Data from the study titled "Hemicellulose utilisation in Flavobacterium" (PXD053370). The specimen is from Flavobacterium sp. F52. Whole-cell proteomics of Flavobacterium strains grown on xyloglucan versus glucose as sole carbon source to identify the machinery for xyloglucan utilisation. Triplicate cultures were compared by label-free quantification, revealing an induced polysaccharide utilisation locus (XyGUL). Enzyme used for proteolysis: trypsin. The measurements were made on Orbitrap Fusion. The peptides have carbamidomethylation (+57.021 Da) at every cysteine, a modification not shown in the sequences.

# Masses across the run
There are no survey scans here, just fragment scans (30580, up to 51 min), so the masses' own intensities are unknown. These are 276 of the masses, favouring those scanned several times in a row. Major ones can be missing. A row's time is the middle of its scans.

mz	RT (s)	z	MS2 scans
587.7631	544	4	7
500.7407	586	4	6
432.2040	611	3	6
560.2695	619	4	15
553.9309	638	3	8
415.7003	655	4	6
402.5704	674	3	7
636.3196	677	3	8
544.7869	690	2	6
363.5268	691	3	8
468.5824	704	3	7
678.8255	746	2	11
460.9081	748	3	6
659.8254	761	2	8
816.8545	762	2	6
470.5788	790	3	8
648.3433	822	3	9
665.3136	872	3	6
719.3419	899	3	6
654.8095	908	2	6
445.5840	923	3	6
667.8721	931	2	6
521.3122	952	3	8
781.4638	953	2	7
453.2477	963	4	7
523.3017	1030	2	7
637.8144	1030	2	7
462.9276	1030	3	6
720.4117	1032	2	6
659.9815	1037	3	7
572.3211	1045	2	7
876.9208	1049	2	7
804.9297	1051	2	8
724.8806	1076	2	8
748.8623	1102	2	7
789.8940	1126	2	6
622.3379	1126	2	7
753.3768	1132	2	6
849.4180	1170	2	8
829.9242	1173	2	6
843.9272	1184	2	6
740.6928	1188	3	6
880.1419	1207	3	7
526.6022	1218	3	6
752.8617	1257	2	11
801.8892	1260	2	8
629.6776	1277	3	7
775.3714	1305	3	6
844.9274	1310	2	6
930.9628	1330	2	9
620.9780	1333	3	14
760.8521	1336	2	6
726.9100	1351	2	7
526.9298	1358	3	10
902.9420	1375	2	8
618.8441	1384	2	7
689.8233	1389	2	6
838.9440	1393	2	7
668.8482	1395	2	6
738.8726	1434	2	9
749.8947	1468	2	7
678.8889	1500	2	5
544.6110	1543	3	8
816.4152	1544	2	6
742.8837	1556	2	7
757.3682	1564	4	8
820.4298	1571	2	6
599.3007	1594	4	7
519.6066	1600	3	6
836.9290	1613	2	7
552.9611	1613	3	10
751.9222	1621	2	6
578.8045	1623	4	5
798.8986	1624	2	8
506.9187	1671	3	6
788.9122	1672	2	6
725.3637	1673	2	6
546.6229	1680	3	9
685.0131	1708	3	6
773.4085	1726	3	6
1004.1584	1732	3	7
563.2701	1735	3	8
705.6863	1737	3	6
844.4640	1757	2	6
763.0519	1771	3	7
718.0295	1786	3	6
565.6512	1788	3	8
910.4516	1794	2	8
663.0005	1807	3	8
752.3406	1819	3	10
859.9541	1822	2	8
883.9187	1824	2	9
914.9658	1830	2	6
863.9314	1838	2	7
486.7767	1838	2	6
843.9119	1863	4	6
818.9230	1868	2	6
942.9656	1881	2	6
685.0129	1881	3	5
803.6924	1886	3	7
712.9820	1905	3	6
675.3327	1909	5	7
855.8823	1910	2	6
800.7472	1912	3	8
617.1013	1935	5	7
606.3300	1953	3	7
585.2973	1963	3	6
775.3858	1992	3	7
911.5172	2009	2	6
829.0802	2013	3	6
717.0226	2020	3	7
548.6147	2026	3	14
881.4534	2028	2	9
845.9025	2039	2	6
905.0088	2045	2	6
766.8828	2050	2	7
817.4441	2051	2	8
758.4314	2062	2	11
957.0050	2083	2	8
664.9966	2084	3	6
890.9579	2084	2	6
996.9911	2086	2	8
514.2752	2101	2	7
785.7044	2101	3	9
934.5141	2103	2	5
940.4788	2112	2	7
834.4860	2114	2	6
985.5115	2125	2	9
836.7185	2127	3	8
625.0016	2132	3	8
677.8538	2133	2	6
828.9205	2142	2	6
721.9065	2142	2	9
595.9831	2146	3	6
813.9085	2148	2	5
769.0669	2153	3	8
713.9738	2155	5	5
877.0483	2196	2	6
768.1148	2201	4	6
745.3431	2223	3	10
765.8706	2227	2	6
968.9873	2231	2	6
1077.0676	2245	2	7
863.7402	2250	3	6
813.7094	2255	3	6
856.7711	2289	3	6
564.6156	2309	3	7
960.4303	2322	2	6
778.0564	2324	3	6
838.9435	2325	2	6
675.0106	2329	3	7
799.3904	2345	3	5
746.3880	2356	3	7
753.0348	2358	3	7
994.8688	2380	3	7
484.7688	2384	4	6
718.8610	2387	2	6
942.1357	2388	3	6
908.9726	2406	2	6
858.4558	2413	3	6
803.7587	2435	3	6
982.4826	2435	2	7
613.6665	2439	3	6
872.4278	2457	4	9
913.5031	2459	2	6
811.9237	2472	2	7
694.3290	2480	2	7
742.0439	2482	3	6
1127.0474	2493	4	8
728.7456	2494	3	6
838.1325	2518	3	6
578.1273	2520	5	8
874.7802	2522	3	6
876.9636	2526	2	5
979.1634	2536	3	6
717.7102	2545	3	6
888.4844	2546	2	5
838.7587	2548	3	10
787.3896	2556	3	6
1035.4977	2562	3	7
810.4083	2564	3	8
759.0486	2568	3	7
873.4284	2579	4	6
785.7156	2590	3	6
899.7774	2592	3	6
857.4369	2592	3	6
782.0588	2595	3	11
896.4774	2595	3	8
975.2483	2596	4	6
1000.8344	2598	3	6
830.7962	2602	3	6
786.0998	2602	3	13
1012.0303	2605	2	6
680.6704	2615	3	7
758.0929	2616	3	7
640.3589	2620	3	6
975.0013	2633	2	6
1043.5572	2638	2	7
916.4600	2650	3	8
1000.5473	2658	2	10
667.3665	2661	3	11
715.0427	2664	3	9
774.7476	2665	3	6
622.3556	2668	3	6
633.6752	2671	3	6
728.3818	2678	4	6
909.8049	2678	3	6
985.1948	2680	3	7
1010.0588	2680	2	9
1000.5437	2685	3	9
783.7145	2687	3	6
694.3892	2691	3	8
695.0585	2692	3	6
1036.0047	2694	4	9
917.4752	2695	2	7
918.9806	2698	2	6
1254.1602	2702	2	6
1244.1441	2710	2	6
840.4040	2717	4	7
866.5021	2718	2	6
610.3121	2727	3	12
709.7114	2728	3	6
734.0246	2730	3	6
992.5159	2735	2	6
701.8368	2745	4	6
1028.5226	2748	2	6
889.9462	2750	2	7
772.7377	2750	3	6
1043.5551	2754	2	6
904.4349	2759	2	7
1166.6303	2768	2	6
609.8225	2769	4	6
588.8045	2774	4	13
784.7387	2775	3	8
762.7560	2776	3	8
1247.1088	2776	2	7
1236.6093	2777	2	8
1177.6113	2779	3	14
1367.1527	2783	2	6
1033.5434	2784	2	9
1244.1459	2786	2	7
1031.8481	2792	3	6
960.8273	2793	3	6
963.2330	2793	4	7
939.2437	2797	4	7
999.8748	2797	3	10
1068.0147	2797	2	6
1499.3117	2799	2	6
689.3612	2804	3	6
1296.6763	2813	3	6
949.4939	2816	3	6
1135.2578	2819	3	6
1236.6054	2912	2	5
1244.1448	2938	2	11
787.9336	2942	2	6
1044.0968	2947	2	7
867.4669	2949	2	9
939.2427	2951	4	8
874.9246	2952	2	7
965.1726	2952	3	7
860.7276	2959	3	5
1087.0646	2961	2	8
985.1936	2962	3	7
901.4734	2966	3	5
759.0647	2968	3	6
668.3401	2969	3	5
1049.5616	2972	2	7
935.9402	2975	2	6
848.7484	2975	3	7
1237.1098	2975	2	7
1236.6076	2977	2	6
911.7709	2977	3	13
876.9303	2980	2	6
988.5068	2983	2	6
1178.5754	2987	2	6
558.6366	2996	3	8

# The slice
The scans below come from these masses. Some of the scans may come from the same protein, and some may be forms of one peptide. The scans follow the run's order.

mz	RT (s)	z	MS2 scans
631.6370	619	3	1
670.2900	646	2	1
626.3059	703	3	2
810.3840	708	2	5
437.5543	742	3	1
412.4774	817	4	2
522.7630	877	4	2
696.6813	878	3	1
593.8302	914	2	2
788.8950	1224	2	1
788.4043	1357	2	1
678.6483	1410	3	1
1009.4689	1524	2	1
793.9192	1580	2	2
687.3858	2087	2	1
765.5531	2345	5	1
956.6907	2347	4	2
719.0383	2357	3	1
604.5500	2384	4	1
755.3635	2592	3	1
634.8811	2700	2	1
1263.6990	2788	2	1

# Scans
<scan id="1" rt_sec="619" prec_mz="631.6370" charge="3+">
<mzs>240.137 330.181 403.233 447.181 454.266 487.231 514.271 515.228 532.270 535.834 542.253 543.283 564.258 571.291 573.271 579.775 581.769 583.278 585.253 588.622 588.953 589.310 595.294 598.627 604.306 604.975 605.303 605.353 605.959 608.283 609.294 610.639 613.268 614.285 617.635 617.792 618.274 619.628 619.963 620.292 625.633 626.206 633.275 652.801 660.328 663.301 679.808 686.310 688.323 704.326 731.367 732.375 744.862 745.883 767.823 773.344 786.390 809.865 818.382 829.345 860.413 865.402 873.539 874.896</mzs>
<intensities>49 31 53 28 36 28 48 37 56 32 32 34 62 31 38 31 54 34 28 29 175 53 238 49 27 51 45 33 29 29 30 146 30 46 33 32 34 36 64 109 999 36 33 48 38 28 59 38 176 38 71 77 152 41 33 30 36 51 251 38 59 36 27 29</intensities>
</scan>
Proposed peptide: EKM[Oxidation]IADSKNEAQEAGQK, 99%
Source protein: ATP synthase subunit b (atpF, A0A444W1Z7, Flavobacterium anhuiense)
Interpreted peaks:
y4	403.233
y5	532.270
y6	660.328
y7	731.367
y8	860.413
y11²⁺	595.294
y12²⁺	652.801
y13²⁺	688.323
y14²⁺	744.862
y15²⁺	818.382
y16³⁺	588.622
b5	589.310
b6	704.326
b10²⁺	581.769
b15²⁺	809.865
y5-H2O	514.271
y13-NH3²⁺	679.808
b2-H2O	240.137
b4-CH4SO	454.266
b5-H2O	571.291
b6-H2O	686.310
b7-H2O	773.344
b10-NH3²⁺	573.271
b11-H2O²⁺	608.283
b16-NH3²⁺	865.402
precursor-H2O³⁺	625.633

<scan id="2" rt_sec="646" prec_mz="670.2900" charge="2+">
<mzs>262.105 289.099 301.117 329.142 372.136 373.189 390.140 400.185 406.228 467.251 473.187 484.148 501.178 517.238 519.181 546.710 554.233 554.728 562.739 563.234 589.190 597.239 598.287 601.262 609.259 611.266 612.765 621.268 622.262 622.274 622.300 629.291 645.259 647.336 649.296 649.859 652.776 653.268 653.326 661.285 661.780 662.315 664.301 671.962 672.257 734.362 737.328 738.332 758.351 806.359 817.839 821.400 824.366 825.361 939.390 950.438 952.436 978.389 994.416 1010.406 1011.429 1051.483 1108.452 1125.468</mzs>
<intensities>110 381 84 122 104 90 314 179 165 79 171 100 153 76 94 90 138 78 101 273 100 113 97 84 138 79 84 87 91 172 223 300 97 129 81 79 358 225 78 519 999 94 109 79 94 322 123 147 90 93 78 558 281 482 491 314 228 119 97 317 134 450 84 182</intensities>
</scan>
Proposed peptide: CQTESSGNISEK, 90%
Source protein: nicotinate-nucleotide diphosphorylase (carboxylating) (SAMN02927916_2539, A0ABY0LRM1, Flavobacterium anhuiense)
Interpreted peaks:
y6	647.336
y7	734.362
y8	821.400
y9	950.438
y10	1051.483
b2	289.099
b3	390.140
b4	519.181
y10-H2O²⁺	517.238
b3-H2O	372.136
b4-H2O	501.178
b5-NH3	589.190
precursor-H2O²⁺	661.285
precursor-NH3²⁺	661.780

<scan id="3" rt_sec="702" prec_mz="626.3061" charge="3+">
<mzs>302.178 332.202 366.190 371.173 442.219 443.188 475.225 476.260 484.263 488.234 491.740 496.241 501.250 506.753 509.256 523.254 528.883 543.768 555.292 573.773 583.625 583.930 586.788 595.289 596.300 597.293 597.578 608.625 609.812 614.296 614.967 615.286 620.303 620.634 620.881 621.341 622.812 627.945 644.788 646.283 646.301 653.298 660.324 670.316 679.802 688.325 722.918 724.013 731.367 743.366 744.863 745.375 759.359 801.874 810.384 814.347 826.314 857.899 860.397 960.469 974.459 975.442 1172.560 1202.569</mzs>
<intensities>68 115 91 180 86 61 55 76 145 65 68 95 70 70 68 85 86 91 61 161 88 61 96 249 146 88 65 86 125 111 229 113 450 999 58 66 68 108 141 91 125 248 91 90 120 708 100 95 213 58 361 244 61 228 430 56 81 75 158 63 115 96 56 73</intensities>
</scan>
Against scan 1, the neutral mass is about 15.99 Da lighter. Recurring here: that scan's y6, y7, y8, y11²⁺ and y14²⁺. Shifted by that mass, divided by the ion's charge: scan 1's b6 to 688.325, b10²⁺ to 573.773, b15²⁺ to 801.874, y15²⁺ to 810.384.
Proposed peptide: EKMIADSKNEAQEAGQK, 99%
Source protein: ATP synthase subunit b (atpF, A0A444W1Z7, Flavobacterium anhuiense)
Interpreted peaks:
y6	660.324
y7	731.367
y7²⁺	366.190
y8	860.397
y9	974.459
y11²⁺	595.289
y14²⁺	744.863
y15²⁺	810.384
b6	688.325
b9²⁺	509.256
b10²⁺	573.773
b15²⁺	801.874
y11-NH3	1172.560
y11-NH3²⁺	586.788
y13-NH3²⁺	679.802
b3-H2O	371.173
b4-H2O	484.263
b5-H2O	555.292
b6-H2O	670.316
precursor-H2O³⁺	620.303
precursor-NH3³⁺	620.634
NEAQ internal	443.188

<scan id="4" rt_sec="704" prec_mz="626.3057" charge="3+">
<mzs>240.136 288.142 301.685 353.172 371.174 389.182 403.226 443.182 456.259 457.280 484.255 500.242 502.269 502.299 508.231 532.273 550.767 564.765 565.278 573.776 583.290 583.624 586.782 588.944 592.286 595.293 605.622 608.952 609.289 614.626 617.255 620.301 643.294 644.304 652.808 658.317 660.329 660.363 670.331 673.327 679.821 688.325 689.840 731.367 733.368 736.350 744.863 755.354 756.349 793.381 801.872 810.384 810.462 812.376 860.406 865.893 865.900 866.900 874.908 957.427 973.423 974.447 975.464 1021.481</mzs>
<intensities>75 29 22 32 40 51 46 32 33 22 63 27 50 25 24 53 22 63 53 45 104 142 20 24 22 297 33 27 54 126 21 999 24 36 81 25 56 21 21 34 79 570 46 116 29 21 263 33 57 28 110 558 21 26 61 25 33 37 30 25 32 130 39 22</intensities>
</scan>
Same precursor as scan 3 and at about the same time. Recurring here: scan 3's b15²⁺, y6, y7, y8, y9, y11²⁺, y14²⁺ and y15²⁺.
Proposed peptide: EKMIADSKNEAQEAGQK, 99%
Source protein: ATP synthase subunit b (atpF, A0A444W1Z7, Flavobacterium anhuiense)
Interpreted peaks:
y4	403.226
y5	532.273
y6	660.329
y7	731.367
y8	860.406
y9	974.447
y11²⁺	595.293
y12²⁺	652.808
y14²⁺	744.863
y15²⁺	810.384
y16³⁺	583.290
b3	389.182
b4	502.269
b6	688.325
b10²⁺	573.776
b11²⁺	609.289
b12²⁺	673.327
b15²⁺	801.872
b16²⁺	865.900
y6-NH3	643.294
y9-NH3	957.427
y11-NH3²⁺	586.782
y12-NH3²⁺	644.304
y13-NH3²⁺	679.821
y14-NH3²⁺	736.350
b2-H2O	240.136
b3-H2O	371.174
b4-H2O	484.255
b6-H2O	670.331
b9-H2O²⁺	500.242
b10-H2O²⁺	564.765
precursor-H2O³⁺	620.301
y16³⁺ iso1	583.624

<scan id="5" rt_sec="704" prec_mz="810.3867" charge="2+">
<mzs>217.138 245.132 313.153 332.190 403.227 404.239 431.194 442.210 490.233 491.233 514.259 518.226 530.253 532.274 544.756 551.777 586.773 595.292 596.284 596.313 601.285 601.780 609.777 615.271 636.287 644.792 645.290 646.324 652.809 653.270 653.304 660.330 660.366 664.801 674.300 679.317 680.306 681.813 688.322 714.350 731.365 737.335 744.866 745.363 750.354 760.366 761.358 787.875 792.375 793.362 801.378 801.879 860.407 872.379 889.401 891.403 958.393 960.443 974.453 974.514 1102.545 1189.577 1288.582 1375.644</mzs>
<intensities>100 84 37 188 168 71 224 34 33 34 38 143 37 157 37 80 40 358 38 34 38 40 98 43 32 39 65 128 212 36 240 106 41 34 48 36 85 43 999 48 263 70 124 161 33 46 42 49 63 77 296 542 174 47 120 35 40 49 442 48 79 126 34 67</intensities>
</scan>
Against scan 4, this peptide measures about 257.14 Da lighter. Shared peaks include scan 4's y5, y6, y7, y8, y9, y11²⁺, y12²⁺ and y14²⁺. Shifted by that mass, divided by the ion's charge: scan 4's b4 to 245.132 (b2 here), b6 to 431.194 (b4 here), b12²⁺ to 544.756 (b10²⁺ here), b16²⁺ to 737.335 (b14²⁺ here).
Proposed peptide: MIADSKNEAQEAGQK, 99%
Source protein: ATP synthase subunit b (atpF, A0A444W1Z7, Flavobacterium anhuiense)
Interpreted peaks:
y3	332.190
y4	403.227
y5	532.274
y6	660.330
y7	731.365
y8	860.407
y9	974.453
y10	1102.545
y10²⁺	551.777
y11	1189.577
y11²⁺	595.292
y12²⁺	652.809
y13	1375.644
y13²⁺	688.322
y14²⁺	744.866
b2	245.132
b4	431.194
b5	518.226
b6	646.324
b7	760.366
b8	889.401
b9	960.443
b10²⁺	544.756
b12	1288.582
b12²⁺	644.792
b14²⁺	737.335
y5-H2O	514.259
y7-NH3	714.350
y11-NH3²⁺	586.773
y13-H2O²⁺	679.317
b8-NH3	872.379
b12-NH3²⁺	636.287
b13-NH3²⁺	664.801
a2	217.138
a5	490.233
precursor-H2O²⁺	801.378
precursor-NH3²⁺	801.879
y14²⁺ iso1	745.363

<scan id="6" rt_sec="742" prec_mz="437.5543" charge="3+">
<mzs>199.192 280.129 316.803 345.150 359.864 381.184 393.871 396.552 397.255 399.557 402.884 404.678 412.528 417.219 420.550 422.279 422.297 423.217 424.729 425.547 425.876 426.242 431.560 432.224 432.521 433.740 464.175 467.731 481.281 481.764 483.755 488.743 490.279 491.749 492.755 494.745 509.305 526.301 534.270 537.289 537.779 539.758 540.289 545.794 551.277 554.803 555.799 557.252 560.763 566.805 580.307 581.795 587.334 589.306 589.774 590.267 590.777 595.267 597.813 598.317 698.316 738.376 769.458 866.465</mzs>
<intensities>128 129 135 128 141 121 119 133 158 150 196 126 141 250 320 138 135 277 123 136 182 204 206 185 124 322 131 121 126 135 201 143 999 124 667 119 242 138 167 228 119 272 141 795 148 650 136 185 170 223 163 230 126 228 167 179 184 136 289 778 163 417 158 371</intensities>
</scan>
Proposed peptide: DSELKNDSFKK, 99%
Interpreted peaks:
y3	422.279
y4	509.305
y6	738.376
y7	866.465
y7²⁺	433.740
y8²⁺	490.279
y9²⁺	554.803
y10²⁺	598.317
y7-H2O²⁺	424.729
y8-H2O²⁺	481.281
y8-NH3²⁺	481.764
y9-H2O²⁺	545.794
y10-H2O²⁺	589.306
precursor-H2O³⁺	431.560
NDSF internal	464.175

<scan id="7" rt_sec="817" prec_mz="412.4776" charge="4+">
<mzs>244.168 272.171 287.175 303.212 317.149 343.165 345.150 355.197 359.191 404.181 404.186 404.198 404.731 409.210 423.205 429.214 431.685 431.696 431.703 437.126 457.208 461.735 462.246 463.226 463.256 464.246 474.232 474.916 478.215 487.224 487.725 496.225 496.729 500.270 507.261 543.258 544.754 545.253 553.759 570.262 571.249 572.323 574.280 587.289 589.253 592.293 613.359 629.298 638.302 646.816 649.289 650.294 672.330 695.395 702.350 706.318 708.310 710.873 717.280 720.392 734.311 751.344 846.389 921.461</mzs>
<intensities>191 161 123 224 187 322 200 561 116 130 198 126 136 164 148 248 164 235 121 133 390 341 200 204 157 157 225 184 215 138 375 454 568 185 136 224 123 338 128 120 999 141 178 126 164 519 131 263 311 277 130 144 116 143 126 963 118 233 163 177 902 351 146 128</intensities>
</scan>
Proposed peptide: LLKEELSNKESQTK, 99%
Source protein: ATP synthase subunit b (atpF, A0A444W1Z7, Flavobacterium anhuiense)
Interpreted peaks:
y4	463.256
y5	592.293
y6	720.392
y8	921.461
y11²⁺	646.816
y12²⁺	710.873
b5	613.359
y3-NH3	359.191
y5-H2O	574.280
y7-NH3²⁺	409.210
y11-NH3²⁺	638.302
y12-NH3²⁺	702.350

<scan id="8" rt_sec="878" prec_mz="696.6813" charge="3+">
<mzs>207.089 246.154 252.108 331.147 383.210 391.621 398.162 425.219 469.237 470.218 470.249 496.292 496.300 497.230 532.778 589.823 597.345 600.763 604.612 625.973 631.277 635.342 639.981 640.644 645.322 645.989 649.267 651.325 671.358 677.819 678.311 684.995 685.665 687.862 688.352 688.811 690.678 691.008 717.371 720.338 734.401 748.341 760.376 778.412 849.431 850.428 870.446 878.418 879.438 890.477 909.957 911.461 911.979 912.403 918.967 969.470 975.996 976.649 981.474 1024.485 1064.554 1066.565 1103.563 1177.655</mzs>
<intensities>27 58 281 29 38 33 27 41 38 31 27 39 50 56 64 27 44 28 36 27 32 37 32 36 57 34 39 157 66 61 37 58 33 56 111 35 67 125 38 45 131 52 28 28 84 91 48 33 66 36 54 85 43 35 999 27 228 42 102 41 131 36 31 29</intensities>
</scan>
Proposed peptide: HNPGENVYISKDHTLHAR, 99%
Interpreted peaks:
y2	246.154
y3	383.210
y4	496.300
y5	597.345
y6	734.401
y7	849.431
y7²⁺	425.219
y9	1064.554
y9²⁺	532.778
y10	1177.655
y15²⁺	870.446
y16²⁺	918.967
y17²⁺	975.996
b2	252.108
b6	649.267
b7	748.341
b9	1024.485
b12²⁺	677.819
y6-NH3	717.371
y16-H2O²⁺	909.957
b3-H2O	331.147
a7	720.338
precursor-H2O³⁺	690.678
precursor-NH3³⁺	691.008
y7 iso1	850.428

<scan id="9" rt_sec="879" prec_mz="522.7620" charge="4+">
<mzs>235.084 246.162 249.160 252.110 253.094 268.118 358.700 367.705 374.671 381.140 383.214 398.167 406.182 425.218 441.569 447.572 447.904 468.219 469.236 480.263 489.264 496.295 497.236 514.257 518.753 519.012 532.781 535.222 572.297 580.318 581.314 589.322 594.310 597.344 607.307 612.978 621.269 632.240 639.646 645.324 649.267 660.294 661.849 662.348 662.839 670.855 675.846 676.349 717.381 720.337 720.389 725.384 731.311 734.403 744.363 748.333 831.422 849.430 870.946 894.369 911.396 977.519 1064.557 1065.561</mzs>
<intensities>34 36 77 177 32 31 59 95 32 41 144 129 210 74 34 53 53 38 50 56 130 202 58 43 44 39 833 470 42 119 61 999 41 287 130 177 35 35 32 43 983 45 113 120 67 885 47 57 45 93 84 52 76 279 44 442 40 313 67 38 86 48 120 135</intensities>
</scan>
The same neutral mass as scan 8, at another charge and at about the same time. Shared peaks include that scan's y3, y4, y5, y6, y7, y7²⁺, y9 and y9²⁺.
Proposed peptide: HNPGENVYISKDHTLHAR, 99%
Interpreted peaks:
y3	383.214
y4	496.295
y5	597.344
y6	734.403
y6²⁺	367.705
y7	849.430
y7²⁺	425.218
y8	977.519
y8²⁺	489.264
y9	1064.557
y9²⁺	532.781
y10²⁺	589.322
y11²⁺	670.855
y11³⁺	447.572
y12²⁺	720.389
y16³⁺	612.978
b2	252.110
b4	406.182
b5	535.222
b5²⁺	268.118
b6	649.267
b7	748.333
b7²⁺	374.671
b8	911.396
y5-NH3	580.318
y6-NH3	717.381
y6-H2O²⁺	358.700
y7-H2O	831.422
y8-H2O²⁺	480.263
y11-H2O²⁺	661.849
b2-NH3	235.084
b6-NH3	632.240
b7-NH3	731.311
b8-NH3	894.369
a6	621.269
a7	720.337
DH internal	253.094
NPGE internal	398.167
SKDH internal	468.219
PGENV internal	497.236
PGENVY internal	660.294
y11³⁺ iso1	447.904
y11-H2O²⁺ iso1	662.348
y9 iso1	1065.561

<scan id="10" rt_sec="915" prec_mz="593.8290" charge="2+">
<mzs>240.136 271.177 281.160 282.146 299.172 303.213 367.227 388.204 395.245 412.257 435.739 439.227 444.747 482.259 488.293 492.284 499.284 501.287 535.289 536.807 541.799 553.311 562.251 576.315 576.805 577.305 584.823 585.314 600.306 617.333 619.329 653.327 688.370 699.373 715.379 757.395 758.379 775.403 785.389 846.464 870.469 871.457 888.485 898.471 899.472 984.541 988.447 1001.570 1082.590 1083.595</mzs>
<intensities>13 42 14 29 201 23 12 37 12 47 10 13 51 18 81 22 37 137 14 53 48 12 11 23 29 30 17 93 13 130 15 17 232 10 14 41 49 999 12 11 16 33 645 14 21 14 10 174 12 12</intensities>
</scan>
Proposed peptide: NALLSAENAKR, 99%
Source protein: ATP synthase subunit b (atpF, A0A444W1Z7, Flavobacterium anhuiense)
Interpreted peaks:
y2	303.213
y4	488.293
y5	617.333
y6	688.370
y7	775.403
y7²⁺	388.204
y8	888.485
y8²⁺	444.747
y9	1001.570
y9²⁺	501.287
y10²⁺	536.807
b3	299.172
b4	412.257
b5	499.284
y5-NH3	600.306
y7-H2O	757.395
y7-NH3	758.379
y8-H2O	870.469
y8-NH3	871.457
y8-H2O²⁺	435.739
y9-NH3	984.541
y9-H2O²⁺	492.284
b3-H2O	281.160
b3-NH3	282.146
b5-NH3	482.259
a3	271.177
precursor-H2O²⁺	584.823
precursor-NH3²⁺	585.314

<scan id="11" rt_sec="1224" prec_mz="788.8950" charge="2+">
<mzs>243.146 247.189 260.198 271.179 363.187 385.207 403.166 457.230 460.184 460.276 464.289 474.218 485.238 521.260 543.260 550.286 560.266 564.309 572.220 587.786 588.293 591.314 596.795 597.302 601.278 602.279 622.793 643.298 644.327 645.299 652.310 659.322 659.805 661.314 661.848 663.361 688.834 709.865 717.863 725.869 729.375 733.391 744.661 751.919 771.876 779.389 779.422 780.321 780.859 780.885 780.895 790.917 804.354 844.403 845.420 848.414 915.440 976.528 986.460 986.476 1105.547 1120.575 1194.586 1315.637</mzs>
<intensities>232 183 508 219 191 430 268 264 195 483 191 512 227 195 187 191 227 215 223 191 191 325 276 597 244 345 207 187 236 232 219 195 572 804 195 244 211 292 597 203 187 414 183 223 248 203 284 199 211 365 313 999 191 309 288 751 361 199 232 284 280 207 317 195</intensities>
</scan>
Proposed peptide: AAIESEKN[Deamidated]AAMAELK, 99%
Source protein: ATP synthase subunit b (atpF, A0A444W1Z7, Flavobacterium anhuiense)
Interpreted peaks:
y2	260.198
y4	460.276
y5	591.314
y7	733.391
y8	848.414
y10	1105.547
y11²⁺	596.795
y12²⁺	661.314
y13²⁺	717.863
b4	385.207
b6	601.278
b7	729.375
b8	844.403
b9	915.440
b10	986.476
y11-H2O²⁺	587.786
y12-H2O²⁺	652.310
AMAE internal	403.166
ESEK internal	474.218
y11-H2O²⁺ iso1	588.293

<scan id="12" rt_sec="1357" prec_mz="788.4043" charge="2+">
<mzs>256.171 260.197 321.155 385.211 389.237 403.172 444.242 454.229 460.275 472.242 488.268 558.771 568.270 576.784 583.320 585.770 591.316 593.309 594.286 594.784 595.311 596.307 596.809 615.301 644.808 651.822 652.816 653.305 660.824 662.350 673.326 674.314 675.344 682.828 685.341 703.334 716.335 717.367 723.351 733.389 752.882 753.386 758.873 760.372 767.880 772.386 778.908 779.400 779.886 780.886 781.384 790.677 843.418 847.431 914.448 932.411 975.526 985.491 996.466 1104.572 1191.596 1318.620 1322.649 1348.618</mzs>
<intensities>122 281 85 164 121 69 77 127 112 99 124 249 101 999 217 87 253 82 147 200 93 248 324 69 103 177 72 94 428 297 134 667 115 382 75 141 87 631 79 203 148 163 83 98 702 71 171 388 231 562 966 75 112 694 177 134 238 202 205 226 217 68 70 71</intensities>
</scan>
Against scan 11, this peptide measures about 0.98 Da lighter. Recurring here: scan 11's b4, y2, y4, y5 and y7. Shifted by that mass: that scan's b8 to 843.418, b9 to 914.448, b10 to 985.491, y8 to 847.431, y10 to 1104.572.
Proposed peptide: AAIESEKNAAMAELK, 99%
Source protein: ATP synthase subunit b (atpF, A0A444W1Z7, Flavobacterium anhuiense)
Interpreted peaks:
y2	260.197
y3	389.237
y4	460.275
y5	591.316
y6	662.350
y7	733.389
y8	847.431
y9	975.526
y9²⁺	488.268
y10	1104.572
y11	1191.596
y11²⁺	596.307
y12²⁺	660.824
y13²⁺	717.367
y14²⁺	752.882
b4	385.211
b5	472.242
b8	843.418
b9	914.448
b10	985.491
b11²⁺	558.771
b12²⁺	594.286
y12-H2O²⁺	651.822
b5-H2O	454.229
b12-NH3²⁺	585.770
a5	444.242
precursor-H2O²⁺	779.400
precursor-NH3²⁺	779.886
b12²⁺ iso1	594.784
y11²⁺ iso1	596.809
y14²⁺ iso1	753.386

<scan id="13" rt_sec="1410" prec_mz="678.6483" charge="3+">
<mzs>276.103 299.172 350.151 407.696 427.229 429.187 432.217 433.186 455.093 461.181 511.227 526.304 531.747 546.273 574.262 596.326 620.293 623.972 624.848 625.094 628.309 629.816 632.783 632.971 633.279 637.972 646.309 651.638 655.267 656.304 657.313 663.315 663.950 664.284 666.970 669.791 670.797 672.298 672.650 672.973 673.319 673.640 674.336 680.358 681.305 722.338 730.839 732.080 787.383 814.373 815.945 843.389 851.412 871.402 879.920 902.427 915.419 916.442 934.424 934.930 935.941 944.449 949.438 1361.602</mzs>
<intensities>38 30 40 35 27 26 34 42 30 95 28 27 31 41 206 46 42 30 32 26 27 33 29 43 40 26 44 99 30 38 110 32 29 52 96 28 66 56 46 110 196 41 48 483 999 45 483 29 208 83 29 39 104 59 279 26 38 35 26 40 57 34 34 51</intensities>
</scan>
Proposed peptide: M[Oxidation]QGQIVPDSFTHGTSEQR, 99%
Interpreted peaks:
y3	432.217
y5	620.293
y7	814.373
y7²⁺	407.696
y8	915.419
y9²⁺	531.747
y11²⁺	632.783
y12	1361.602
y12²⁺	681.305
y13²⁺	730.839
y14²⁺	787.383
y15²⁺	851.412
y16²⁺	879.920
b2	276.103
b4	461.181
b5	574.262
y12-H2O²⁺	672.298
y13-NH3²⁺	722.338
y16-NH3²⁺	871.402
y17-H2O²⁺	934.930
b6-NH3	656.304
b12-NH3²⁺	670.797
a4	433.186
precursor-CH4SO³⁺	657.313
precursor-H2O³⁺	672.650
precursor-NH3³⁺	672.973
GQI internal	299.172
QGQI internal	427.229
y11²⁺ iso1	633.279

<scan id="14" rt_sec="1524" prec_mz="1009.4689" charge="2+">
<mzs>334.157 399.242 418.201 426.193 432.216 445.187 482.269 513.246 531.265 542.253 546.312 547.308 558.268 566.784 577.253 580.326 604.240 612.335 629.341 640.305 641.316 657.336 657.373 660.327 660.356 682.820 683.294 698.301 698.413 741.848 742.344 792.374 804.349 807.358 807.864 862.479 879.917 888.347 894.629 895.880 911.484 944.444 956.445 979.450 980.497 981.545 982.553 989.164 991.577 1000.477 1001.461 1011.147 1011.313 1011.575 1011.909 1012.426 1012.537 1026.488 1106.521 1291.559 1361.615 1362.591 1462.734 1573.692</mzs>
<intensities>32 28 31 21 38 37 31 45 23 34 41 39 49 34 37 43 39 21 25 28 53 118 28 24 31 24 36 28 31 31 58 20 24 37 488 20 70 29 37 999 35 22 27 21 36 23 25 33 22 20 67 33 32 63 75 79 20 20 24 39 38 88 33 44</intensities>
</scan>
Against scan 13, the neutral mass is about 16.00 Da lighter. The peaks in common include scan 13's y3, y12 and y16²⁺. Moved by the same mass: that scan's b4 to 445.187, b5 to 558.268.
Proposed peptide: MQGQIVPDSFTHGTSEQR, 90%
Interpreted peaks:
y3	432.216
y12	1361.615
y16²⁺	879.917
b4	445.187
b5	558.268
b6	657.336
b9	956.445
b6-NH3	640.305
a6	629.341
precursor-H2O²⁺	1000.477

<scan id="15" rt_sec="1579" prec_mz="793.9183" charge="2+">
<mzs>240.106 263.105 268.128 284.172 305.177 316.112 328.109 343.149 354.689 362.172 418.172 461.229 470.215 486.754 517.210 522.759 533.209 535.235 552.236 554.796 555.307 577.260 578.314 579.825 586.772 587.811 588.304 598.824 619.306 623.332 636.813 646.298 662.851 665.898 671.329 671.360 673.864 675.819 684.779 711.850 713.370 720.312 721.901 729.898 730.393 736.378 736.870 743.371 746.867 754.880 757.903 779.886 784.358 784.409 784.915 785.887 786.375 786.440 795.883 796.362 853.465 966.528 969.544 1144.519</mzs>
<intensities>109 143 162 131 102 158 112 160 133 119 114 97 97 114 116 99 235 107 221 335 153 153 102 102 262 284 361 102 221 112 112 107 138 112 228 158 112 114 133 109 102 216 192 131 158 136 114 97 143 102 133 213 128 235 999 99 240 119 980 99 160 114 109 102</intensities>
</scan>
Proposed peptide: EEGIKNALLSAENAK, 90%
Source protein: ATP synthase subunit b (atpF, A0A444W1Z7, Flavobacterium anhuiense)
Interpreted peaks:
y4	461.229
y6	619.306
y11²⁺	579.825
b3	316.112
b6	671.329
b11-H2O²⁺	554.796
precursor-H2O²⁺	784.915

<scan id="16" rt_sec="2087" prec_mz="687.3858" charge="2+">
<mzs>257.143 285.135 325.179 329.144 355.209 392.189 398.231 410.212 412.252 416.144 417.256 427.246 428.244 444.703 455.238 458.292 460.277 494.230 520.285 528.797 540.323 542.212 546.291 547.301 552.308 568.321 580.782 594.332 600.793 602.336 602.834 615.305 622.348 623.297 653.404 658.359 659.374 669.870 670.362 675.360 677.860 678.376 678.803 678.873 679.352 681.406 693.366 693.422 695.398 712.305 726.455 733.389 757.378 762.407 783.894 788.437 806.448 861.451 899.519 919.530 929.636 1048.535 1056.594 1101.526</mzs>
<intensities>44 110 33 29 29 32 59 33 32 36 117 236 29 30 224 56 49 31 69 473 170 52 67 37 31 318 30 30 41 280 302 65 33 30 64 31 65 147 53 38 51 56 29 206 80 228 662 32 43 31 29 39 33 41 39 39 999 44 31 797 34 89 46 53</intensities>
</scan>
Proposed peptide: GLFHLLFENKR, 99%
Interpreted peaks:
y3	417.256
y4	546.291
y5	693.366
y6	806.448
y7	919.530
y7²⁺	460.277
y8	1056.594
y8²⁺	528.797
y9²⁺	602.336
b4	455.238
b5	568.321
b6	681.406
y5-H2O	675.360
y6-H2O	788.437
y8-NH3²⁺	520.285
a4	427.246
a5	540.323
precursor-H2O²⁺	678.376
precursor-NH3²⁺	678.873
FH internal	285.135
y9²⁺ iso1	602.834

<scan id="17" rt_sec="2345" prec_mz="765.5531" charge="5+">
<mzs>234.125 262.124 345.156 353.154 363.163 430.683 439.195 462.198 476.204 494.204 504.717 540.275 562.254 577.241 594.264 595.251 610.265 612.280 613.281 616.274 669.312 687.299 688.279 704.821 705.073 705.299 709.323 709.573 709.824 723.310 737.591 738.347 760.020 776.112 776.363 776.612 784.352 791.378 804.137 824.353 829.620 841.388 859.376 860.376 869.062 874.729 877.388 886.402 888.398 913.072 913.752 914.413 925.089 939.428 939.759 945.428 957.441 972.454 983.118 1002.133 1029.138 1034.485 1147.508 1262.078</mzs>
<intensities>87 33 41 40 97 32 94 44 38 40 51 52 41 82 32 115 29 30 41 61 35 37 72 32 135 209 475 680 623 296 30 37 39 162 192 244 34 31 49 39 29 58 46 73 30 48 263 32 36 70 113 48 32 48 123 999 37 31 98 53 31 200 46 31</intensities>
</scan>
Proposed peptide: NFTMTQPGLPDTNIQDHSGYLQFEHKFDDNWK, 90%
Interpreted peaks:
y4	562.254
y6	824.353
y15²⁺	957.441
y18²⁺	1147.508
y21³⁺	874.729
y22³⁺	913.072
y23³⁺	945.428
y24³⁺	983.118
y25³⁺	1002.133
y26³⁺	1034.485
b3	363.163
b4	494.204
b5	595.251
b6	723.310
b8	877.388
y11-H2O²⁺	738.347
b3-H2O	345.156
b4-H2O	476.204
b5-H2O	577.241
b6-H2O	705.299
b8-H2O	859.376
b9-H2O	972.454
a2	234.125
TMTQ internal	462.198
PDTNIQ internal	669.312

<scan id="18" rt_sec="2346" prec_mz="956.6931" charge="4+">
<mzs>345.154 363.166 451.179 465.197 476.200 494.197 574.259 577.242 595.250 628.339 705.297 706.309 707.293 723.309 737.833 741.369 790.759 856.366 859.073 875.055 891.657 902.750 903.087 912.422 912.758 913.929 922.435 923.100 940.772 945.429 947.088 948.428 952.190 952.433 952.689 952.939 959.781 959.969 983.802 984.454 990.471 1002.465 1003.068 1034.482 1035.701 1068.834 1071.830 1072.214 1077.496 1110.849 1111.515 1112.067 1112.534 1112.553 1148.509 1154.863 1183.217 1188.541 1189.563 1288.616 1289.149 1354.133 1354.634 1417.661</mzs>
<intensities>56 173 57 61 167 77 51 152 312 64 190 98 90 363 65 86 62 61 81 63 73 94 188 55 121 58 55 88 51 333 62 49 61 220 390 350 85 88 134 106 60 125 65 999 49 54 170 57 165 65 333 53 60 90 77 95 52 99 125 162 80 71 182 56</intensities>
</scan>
The same neutral mass as scan 17, in a different charge state and at about the same time. The peaks in common include that scan's b3, b4, b5, b6, y23³⁺ and y26³⁺.
Proposed peptide: NFTMTQPGLPDTNIQDHSGYLQFEHKFDDNWK, 90%
Interpreted peaks:
y7	952.433
y14²⁺	913.929
y23³⁺	945.429
y26³⁺	1034.482
y28³⁺	1110.849
b3	363.166
b4	494.197
b5	595.250
b6	723.309
b9	990.471
b13	1417.661
y15-H2O²⁺	948.428
b3-H2O	345.154
b4-H2O	476.200
b5-H2O	577.242
b6-H2O	705.297
precursor-H2O⁴⁺	952.190

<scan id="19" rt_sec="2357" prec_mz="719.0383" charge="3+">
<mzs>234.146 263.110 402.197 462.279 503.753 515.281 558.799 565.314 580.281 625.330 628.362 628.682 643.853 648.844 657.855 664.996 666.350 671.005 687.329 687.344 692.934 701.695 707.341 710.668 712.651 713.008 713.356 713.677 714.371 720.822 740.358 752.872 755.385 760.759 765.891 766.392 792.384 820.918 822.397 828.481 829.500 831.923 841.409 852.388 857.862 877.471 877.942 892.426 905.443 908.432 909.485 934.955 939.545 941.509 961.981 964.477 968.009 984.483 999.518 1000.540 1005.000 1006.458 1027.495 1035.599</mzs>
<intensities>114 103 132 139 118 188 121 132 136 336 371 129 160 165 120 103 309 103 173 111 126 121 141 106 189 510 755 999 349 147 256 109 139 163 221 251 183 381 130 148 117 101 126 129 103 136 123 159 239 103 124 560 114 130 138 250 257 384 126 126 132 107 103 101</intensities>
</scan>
Proposed peptide: SADKIITVGDKWTDFMISK, 99%
Interpreted peaks:
y2	234.146
y5	625.330
y6	740.358
y7	841.409
y8	1027.495
y14²⁺	820.918
y15²⁺	877.471
y16²⁺	941.509
y17³⁺	666.350
b4	402.197
b5	515.281
b6	628.362
b8	828.481
b10	1000.540
b12²⁺	657.855
b14²⁺	765.891
b18²⁺	1005.000
y13-H2O²⁺	755.385
b12-H2O²⁺	648.844
precursor-NH3³⁺	713.356
b14²⁺ iso1	766.392

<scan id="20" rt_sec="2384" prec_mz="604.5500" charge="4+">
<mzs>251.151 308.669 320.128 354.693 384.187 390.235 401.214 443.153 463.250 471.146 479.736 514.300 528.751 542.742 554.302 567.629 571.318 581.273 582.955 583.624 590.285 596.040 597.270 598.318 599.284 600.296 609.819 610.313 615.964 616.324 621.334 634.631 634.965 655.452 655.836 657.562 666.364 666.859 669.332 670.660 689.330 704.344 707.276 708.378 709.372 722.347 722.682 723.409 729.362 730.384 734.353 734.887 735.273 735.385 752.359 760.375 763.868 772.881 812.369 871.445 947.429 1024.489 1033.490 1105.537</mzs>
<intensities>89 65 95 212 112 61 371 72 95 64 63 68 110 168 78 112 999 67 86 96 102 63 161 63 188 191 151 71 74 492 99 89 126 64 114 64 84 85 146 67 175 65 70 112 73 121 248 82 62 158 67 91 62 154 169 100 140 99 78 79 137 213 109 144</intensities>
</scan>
Proposed peptide: HLVGFDYDHLLFSYHGIPER, 99%
Interpreted peaks:
y3	401.214
y4	514.300
y5	571.318
y6	708.378
y6²⁺	354.693
y7	871.445
y8²⁺	479.736
y9	1105.537
y10²⁺	609.819
y11²⁺	666.364
y12²⁺	734.887
y14³⁺	582.955
y17²⁺	1033.490
y17³⁺	689.330
y18³⁺	722.347
b2	251.151
b5	554.302
b6	669.332
b8	947.429
b9²⁺	542.742
b10²⁺	599.284
b11²⁺	655.836
b12²⁺	729.362
b13²⁺	772.881
b16³⁺	634.631
y3-NH3	384.187
y17-H2O²⁺	1024.489
b10-H2O²⁺	590.285
b13-H2O²⁺	763.868
precursor-NH3⁴⁺	600.296
b16³⁺ iso1	634.965
y11²⁺ iso1	666.859
y18³⁺ iso1	722.682
y12²⁺ iso1	735.385

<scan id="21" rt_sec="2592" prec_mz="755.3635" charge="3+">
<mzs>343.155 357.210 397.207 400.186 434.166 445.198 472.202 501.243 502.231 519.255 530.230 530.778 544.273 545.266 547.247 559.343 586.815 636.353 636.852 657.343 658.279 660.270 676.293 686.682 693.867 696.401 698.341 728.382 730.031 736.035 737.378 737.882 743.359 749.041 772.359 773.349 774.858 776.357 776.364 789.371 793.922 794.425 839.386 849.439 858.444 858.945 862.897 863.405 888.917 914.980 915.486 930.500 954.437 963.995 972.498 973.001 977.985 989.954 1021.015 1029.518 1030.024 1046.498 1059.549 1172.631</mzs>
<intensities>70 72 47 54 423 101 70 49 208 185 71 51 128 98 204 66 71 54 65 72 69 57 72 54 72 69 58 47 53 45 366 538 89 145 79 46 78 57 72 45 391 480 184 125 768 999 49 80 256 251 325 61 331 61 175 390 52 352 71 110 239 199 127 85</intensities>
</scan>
Proposed peptide: ATLAMVELEKEFENDFYSK, 99%
Interpreted peaks:
y3	397.207
y4	544.273
y6	773.349
y12²⁺	774.858
y13²⁺	839.386
y14²⁺	888.917
y15²⁺	954.437
y16²⁺	989.954
y17²⁺	1046.498
b4	357.210
b7-H2O	698.341
Probably mixed in: GFNDIEISDVIEAYHEVAIK (3+), giving b4 434.166, b5 547.247, y5 559.343, b6 676.293, y6 696.401, b7 789.371, y8 930.500, y9 1059.549, y10 1172.631

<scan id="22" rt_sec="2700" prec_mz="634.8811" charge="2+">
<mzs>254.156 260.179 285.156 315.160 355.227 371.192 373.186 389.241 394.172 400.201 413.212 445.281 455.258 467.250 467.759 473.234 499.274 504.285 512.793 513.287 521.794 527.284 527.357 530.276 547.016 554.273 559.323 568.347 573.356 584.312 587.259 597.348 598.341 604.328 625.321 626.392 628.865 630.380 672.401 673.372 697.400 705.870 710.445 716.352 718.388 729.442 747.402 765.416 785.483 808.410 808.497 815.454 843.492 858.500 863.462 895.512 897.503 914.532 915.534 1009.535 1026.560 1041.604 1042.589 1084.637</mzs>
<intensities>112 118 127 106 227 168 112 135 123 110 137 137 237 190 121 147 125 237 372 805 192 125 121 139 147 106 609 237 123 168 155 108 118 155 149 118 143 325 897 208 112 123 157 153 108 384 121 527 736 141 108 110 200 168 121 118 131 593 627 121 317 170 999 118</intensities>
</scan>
Proposed peptide: IIQELLNNALK, 99%
Source protein: histidine kinase (degS_1, A0AAC9D1U2, Flavobacterium anhuiense)
Interpreted peaks:
y4	445.281
y5	559.323
y6	672.401
y7	785.483
y8	914.532
y9	1042.589
y9²⁺	521.794
b3	355.227
b6	710.445
y8-NH3	897.503
y9-H2O²⁺	512.793
y9-NH3²⁺	513.287
b4-NH3	467.250
IQE internal	371.192
LNNA internal	413.212
LLNN internal	455.258
y8 iso1	915.534

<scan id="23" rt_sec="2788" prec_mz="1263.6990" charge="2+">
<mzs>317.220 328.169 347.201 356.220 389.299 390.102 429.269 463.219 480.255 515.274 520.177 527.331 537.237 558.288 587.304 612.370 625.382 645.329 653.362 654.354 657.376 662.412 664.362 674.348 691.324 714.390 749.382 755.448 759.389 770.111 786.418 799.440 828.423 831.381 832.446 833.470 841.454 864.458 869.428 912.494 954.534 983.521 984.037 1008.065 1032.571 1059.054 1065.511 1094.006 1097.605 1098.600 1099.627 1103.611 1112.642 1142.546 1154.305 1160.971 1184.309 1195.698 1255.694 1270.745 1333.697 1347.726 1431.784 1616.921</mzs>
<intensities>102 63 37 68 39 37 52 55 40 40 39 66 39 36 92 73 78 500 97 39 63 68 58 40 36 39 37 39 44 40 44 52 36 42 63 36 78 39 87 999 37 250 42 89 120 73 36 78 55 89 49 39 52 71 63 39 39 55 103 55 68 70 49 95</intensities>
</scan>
Proposed peptide: SSLGLAYGLGLADLVLAPAVPSNTAR, 90%
Source protein: Divalent anion:Na+ symporter, DASS family (SAMN02927916_3844, A0ABY0M441, Flavobacterium anhuiense)
Interpreted peaks:
y3	347.201
y6	645.329
y9	912.494
y10	983.521
y12	1195.698
b8	749.382
b11	1032.571
b12	1103.611
b7-H2O	674.348

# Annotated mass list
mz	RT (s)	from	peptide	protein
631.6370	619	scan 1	EKM[Oxidation]IADSKNEAQEAGQK	atpF
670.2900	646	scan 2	CQTESSGNISEK	nicotinate-nucleotide diphosphorylase (carboxylating) (A0ABY0LRM1)
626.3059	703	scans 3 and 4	EKMIADSKNEAQEAGQK	atpF
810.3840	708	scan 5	MIADSKNEAQEAGQK	atpF
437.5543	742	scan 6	DSELKNDSFKK	-
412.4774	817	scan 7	LLKEELSNKESQTK	atpF
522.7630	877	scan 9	HNPGENVYISKDHTLHAR	-
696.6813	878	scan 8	HNPGENVYISKDHTLHAR	-
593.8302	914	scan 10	NALLSAENAKR	atpF
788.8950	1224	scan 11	AAIESEKN[Deamidated]AAMAELK	atpF
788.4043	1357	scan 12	AAIESEKNAAMAELK	atpF
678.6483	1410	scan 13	M[Oxidation]QGQIVPDSFTHGTSEQR	-
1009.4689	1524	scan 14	MQGQIVPDSFTHGTSEQR	-
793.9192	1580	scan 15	EEGIKNALLSAENAK	atpF
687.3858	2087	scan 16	GLFHLLFENKR	-
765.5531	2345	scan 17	NFTMTQPGLPDTNIQDHSGYLQFEHKFDDNWK	-
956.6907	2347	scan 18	NFTMTQPGLPDTNIQDHSGYLQFEHKFDDNWK	-
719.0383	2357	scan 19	SADKIITVGDKWTDFMISK	-
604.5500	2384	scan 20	HLVGFDYDHLLFSYHGIPER	-
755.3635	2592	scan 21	ATLAMVELEKEFENDFYSK	-
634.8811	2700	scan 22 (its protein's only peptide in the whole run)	IIQELLNNALK	histidine kinase (A0AAC9D1U2) (rests on one peptide)
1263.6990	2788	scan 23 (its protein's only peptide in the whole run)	SSLGLAYGLGLADLVLAPAVPSNTAR	Divalent anion:Na+ symporter, DASS family (A0ABY0M441) (rests on one peptide)

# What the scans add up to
- Scans 1, 3, 4, 5, 7, 10, 11, 12 and 15: 6 peptides of ATP synthase subunit b (atpF, A0A444W1Z7, Flavobacterium anhuiense). These scans cover residues 43-58, 90-106, 113-127 and 141-154 of its 166 residues.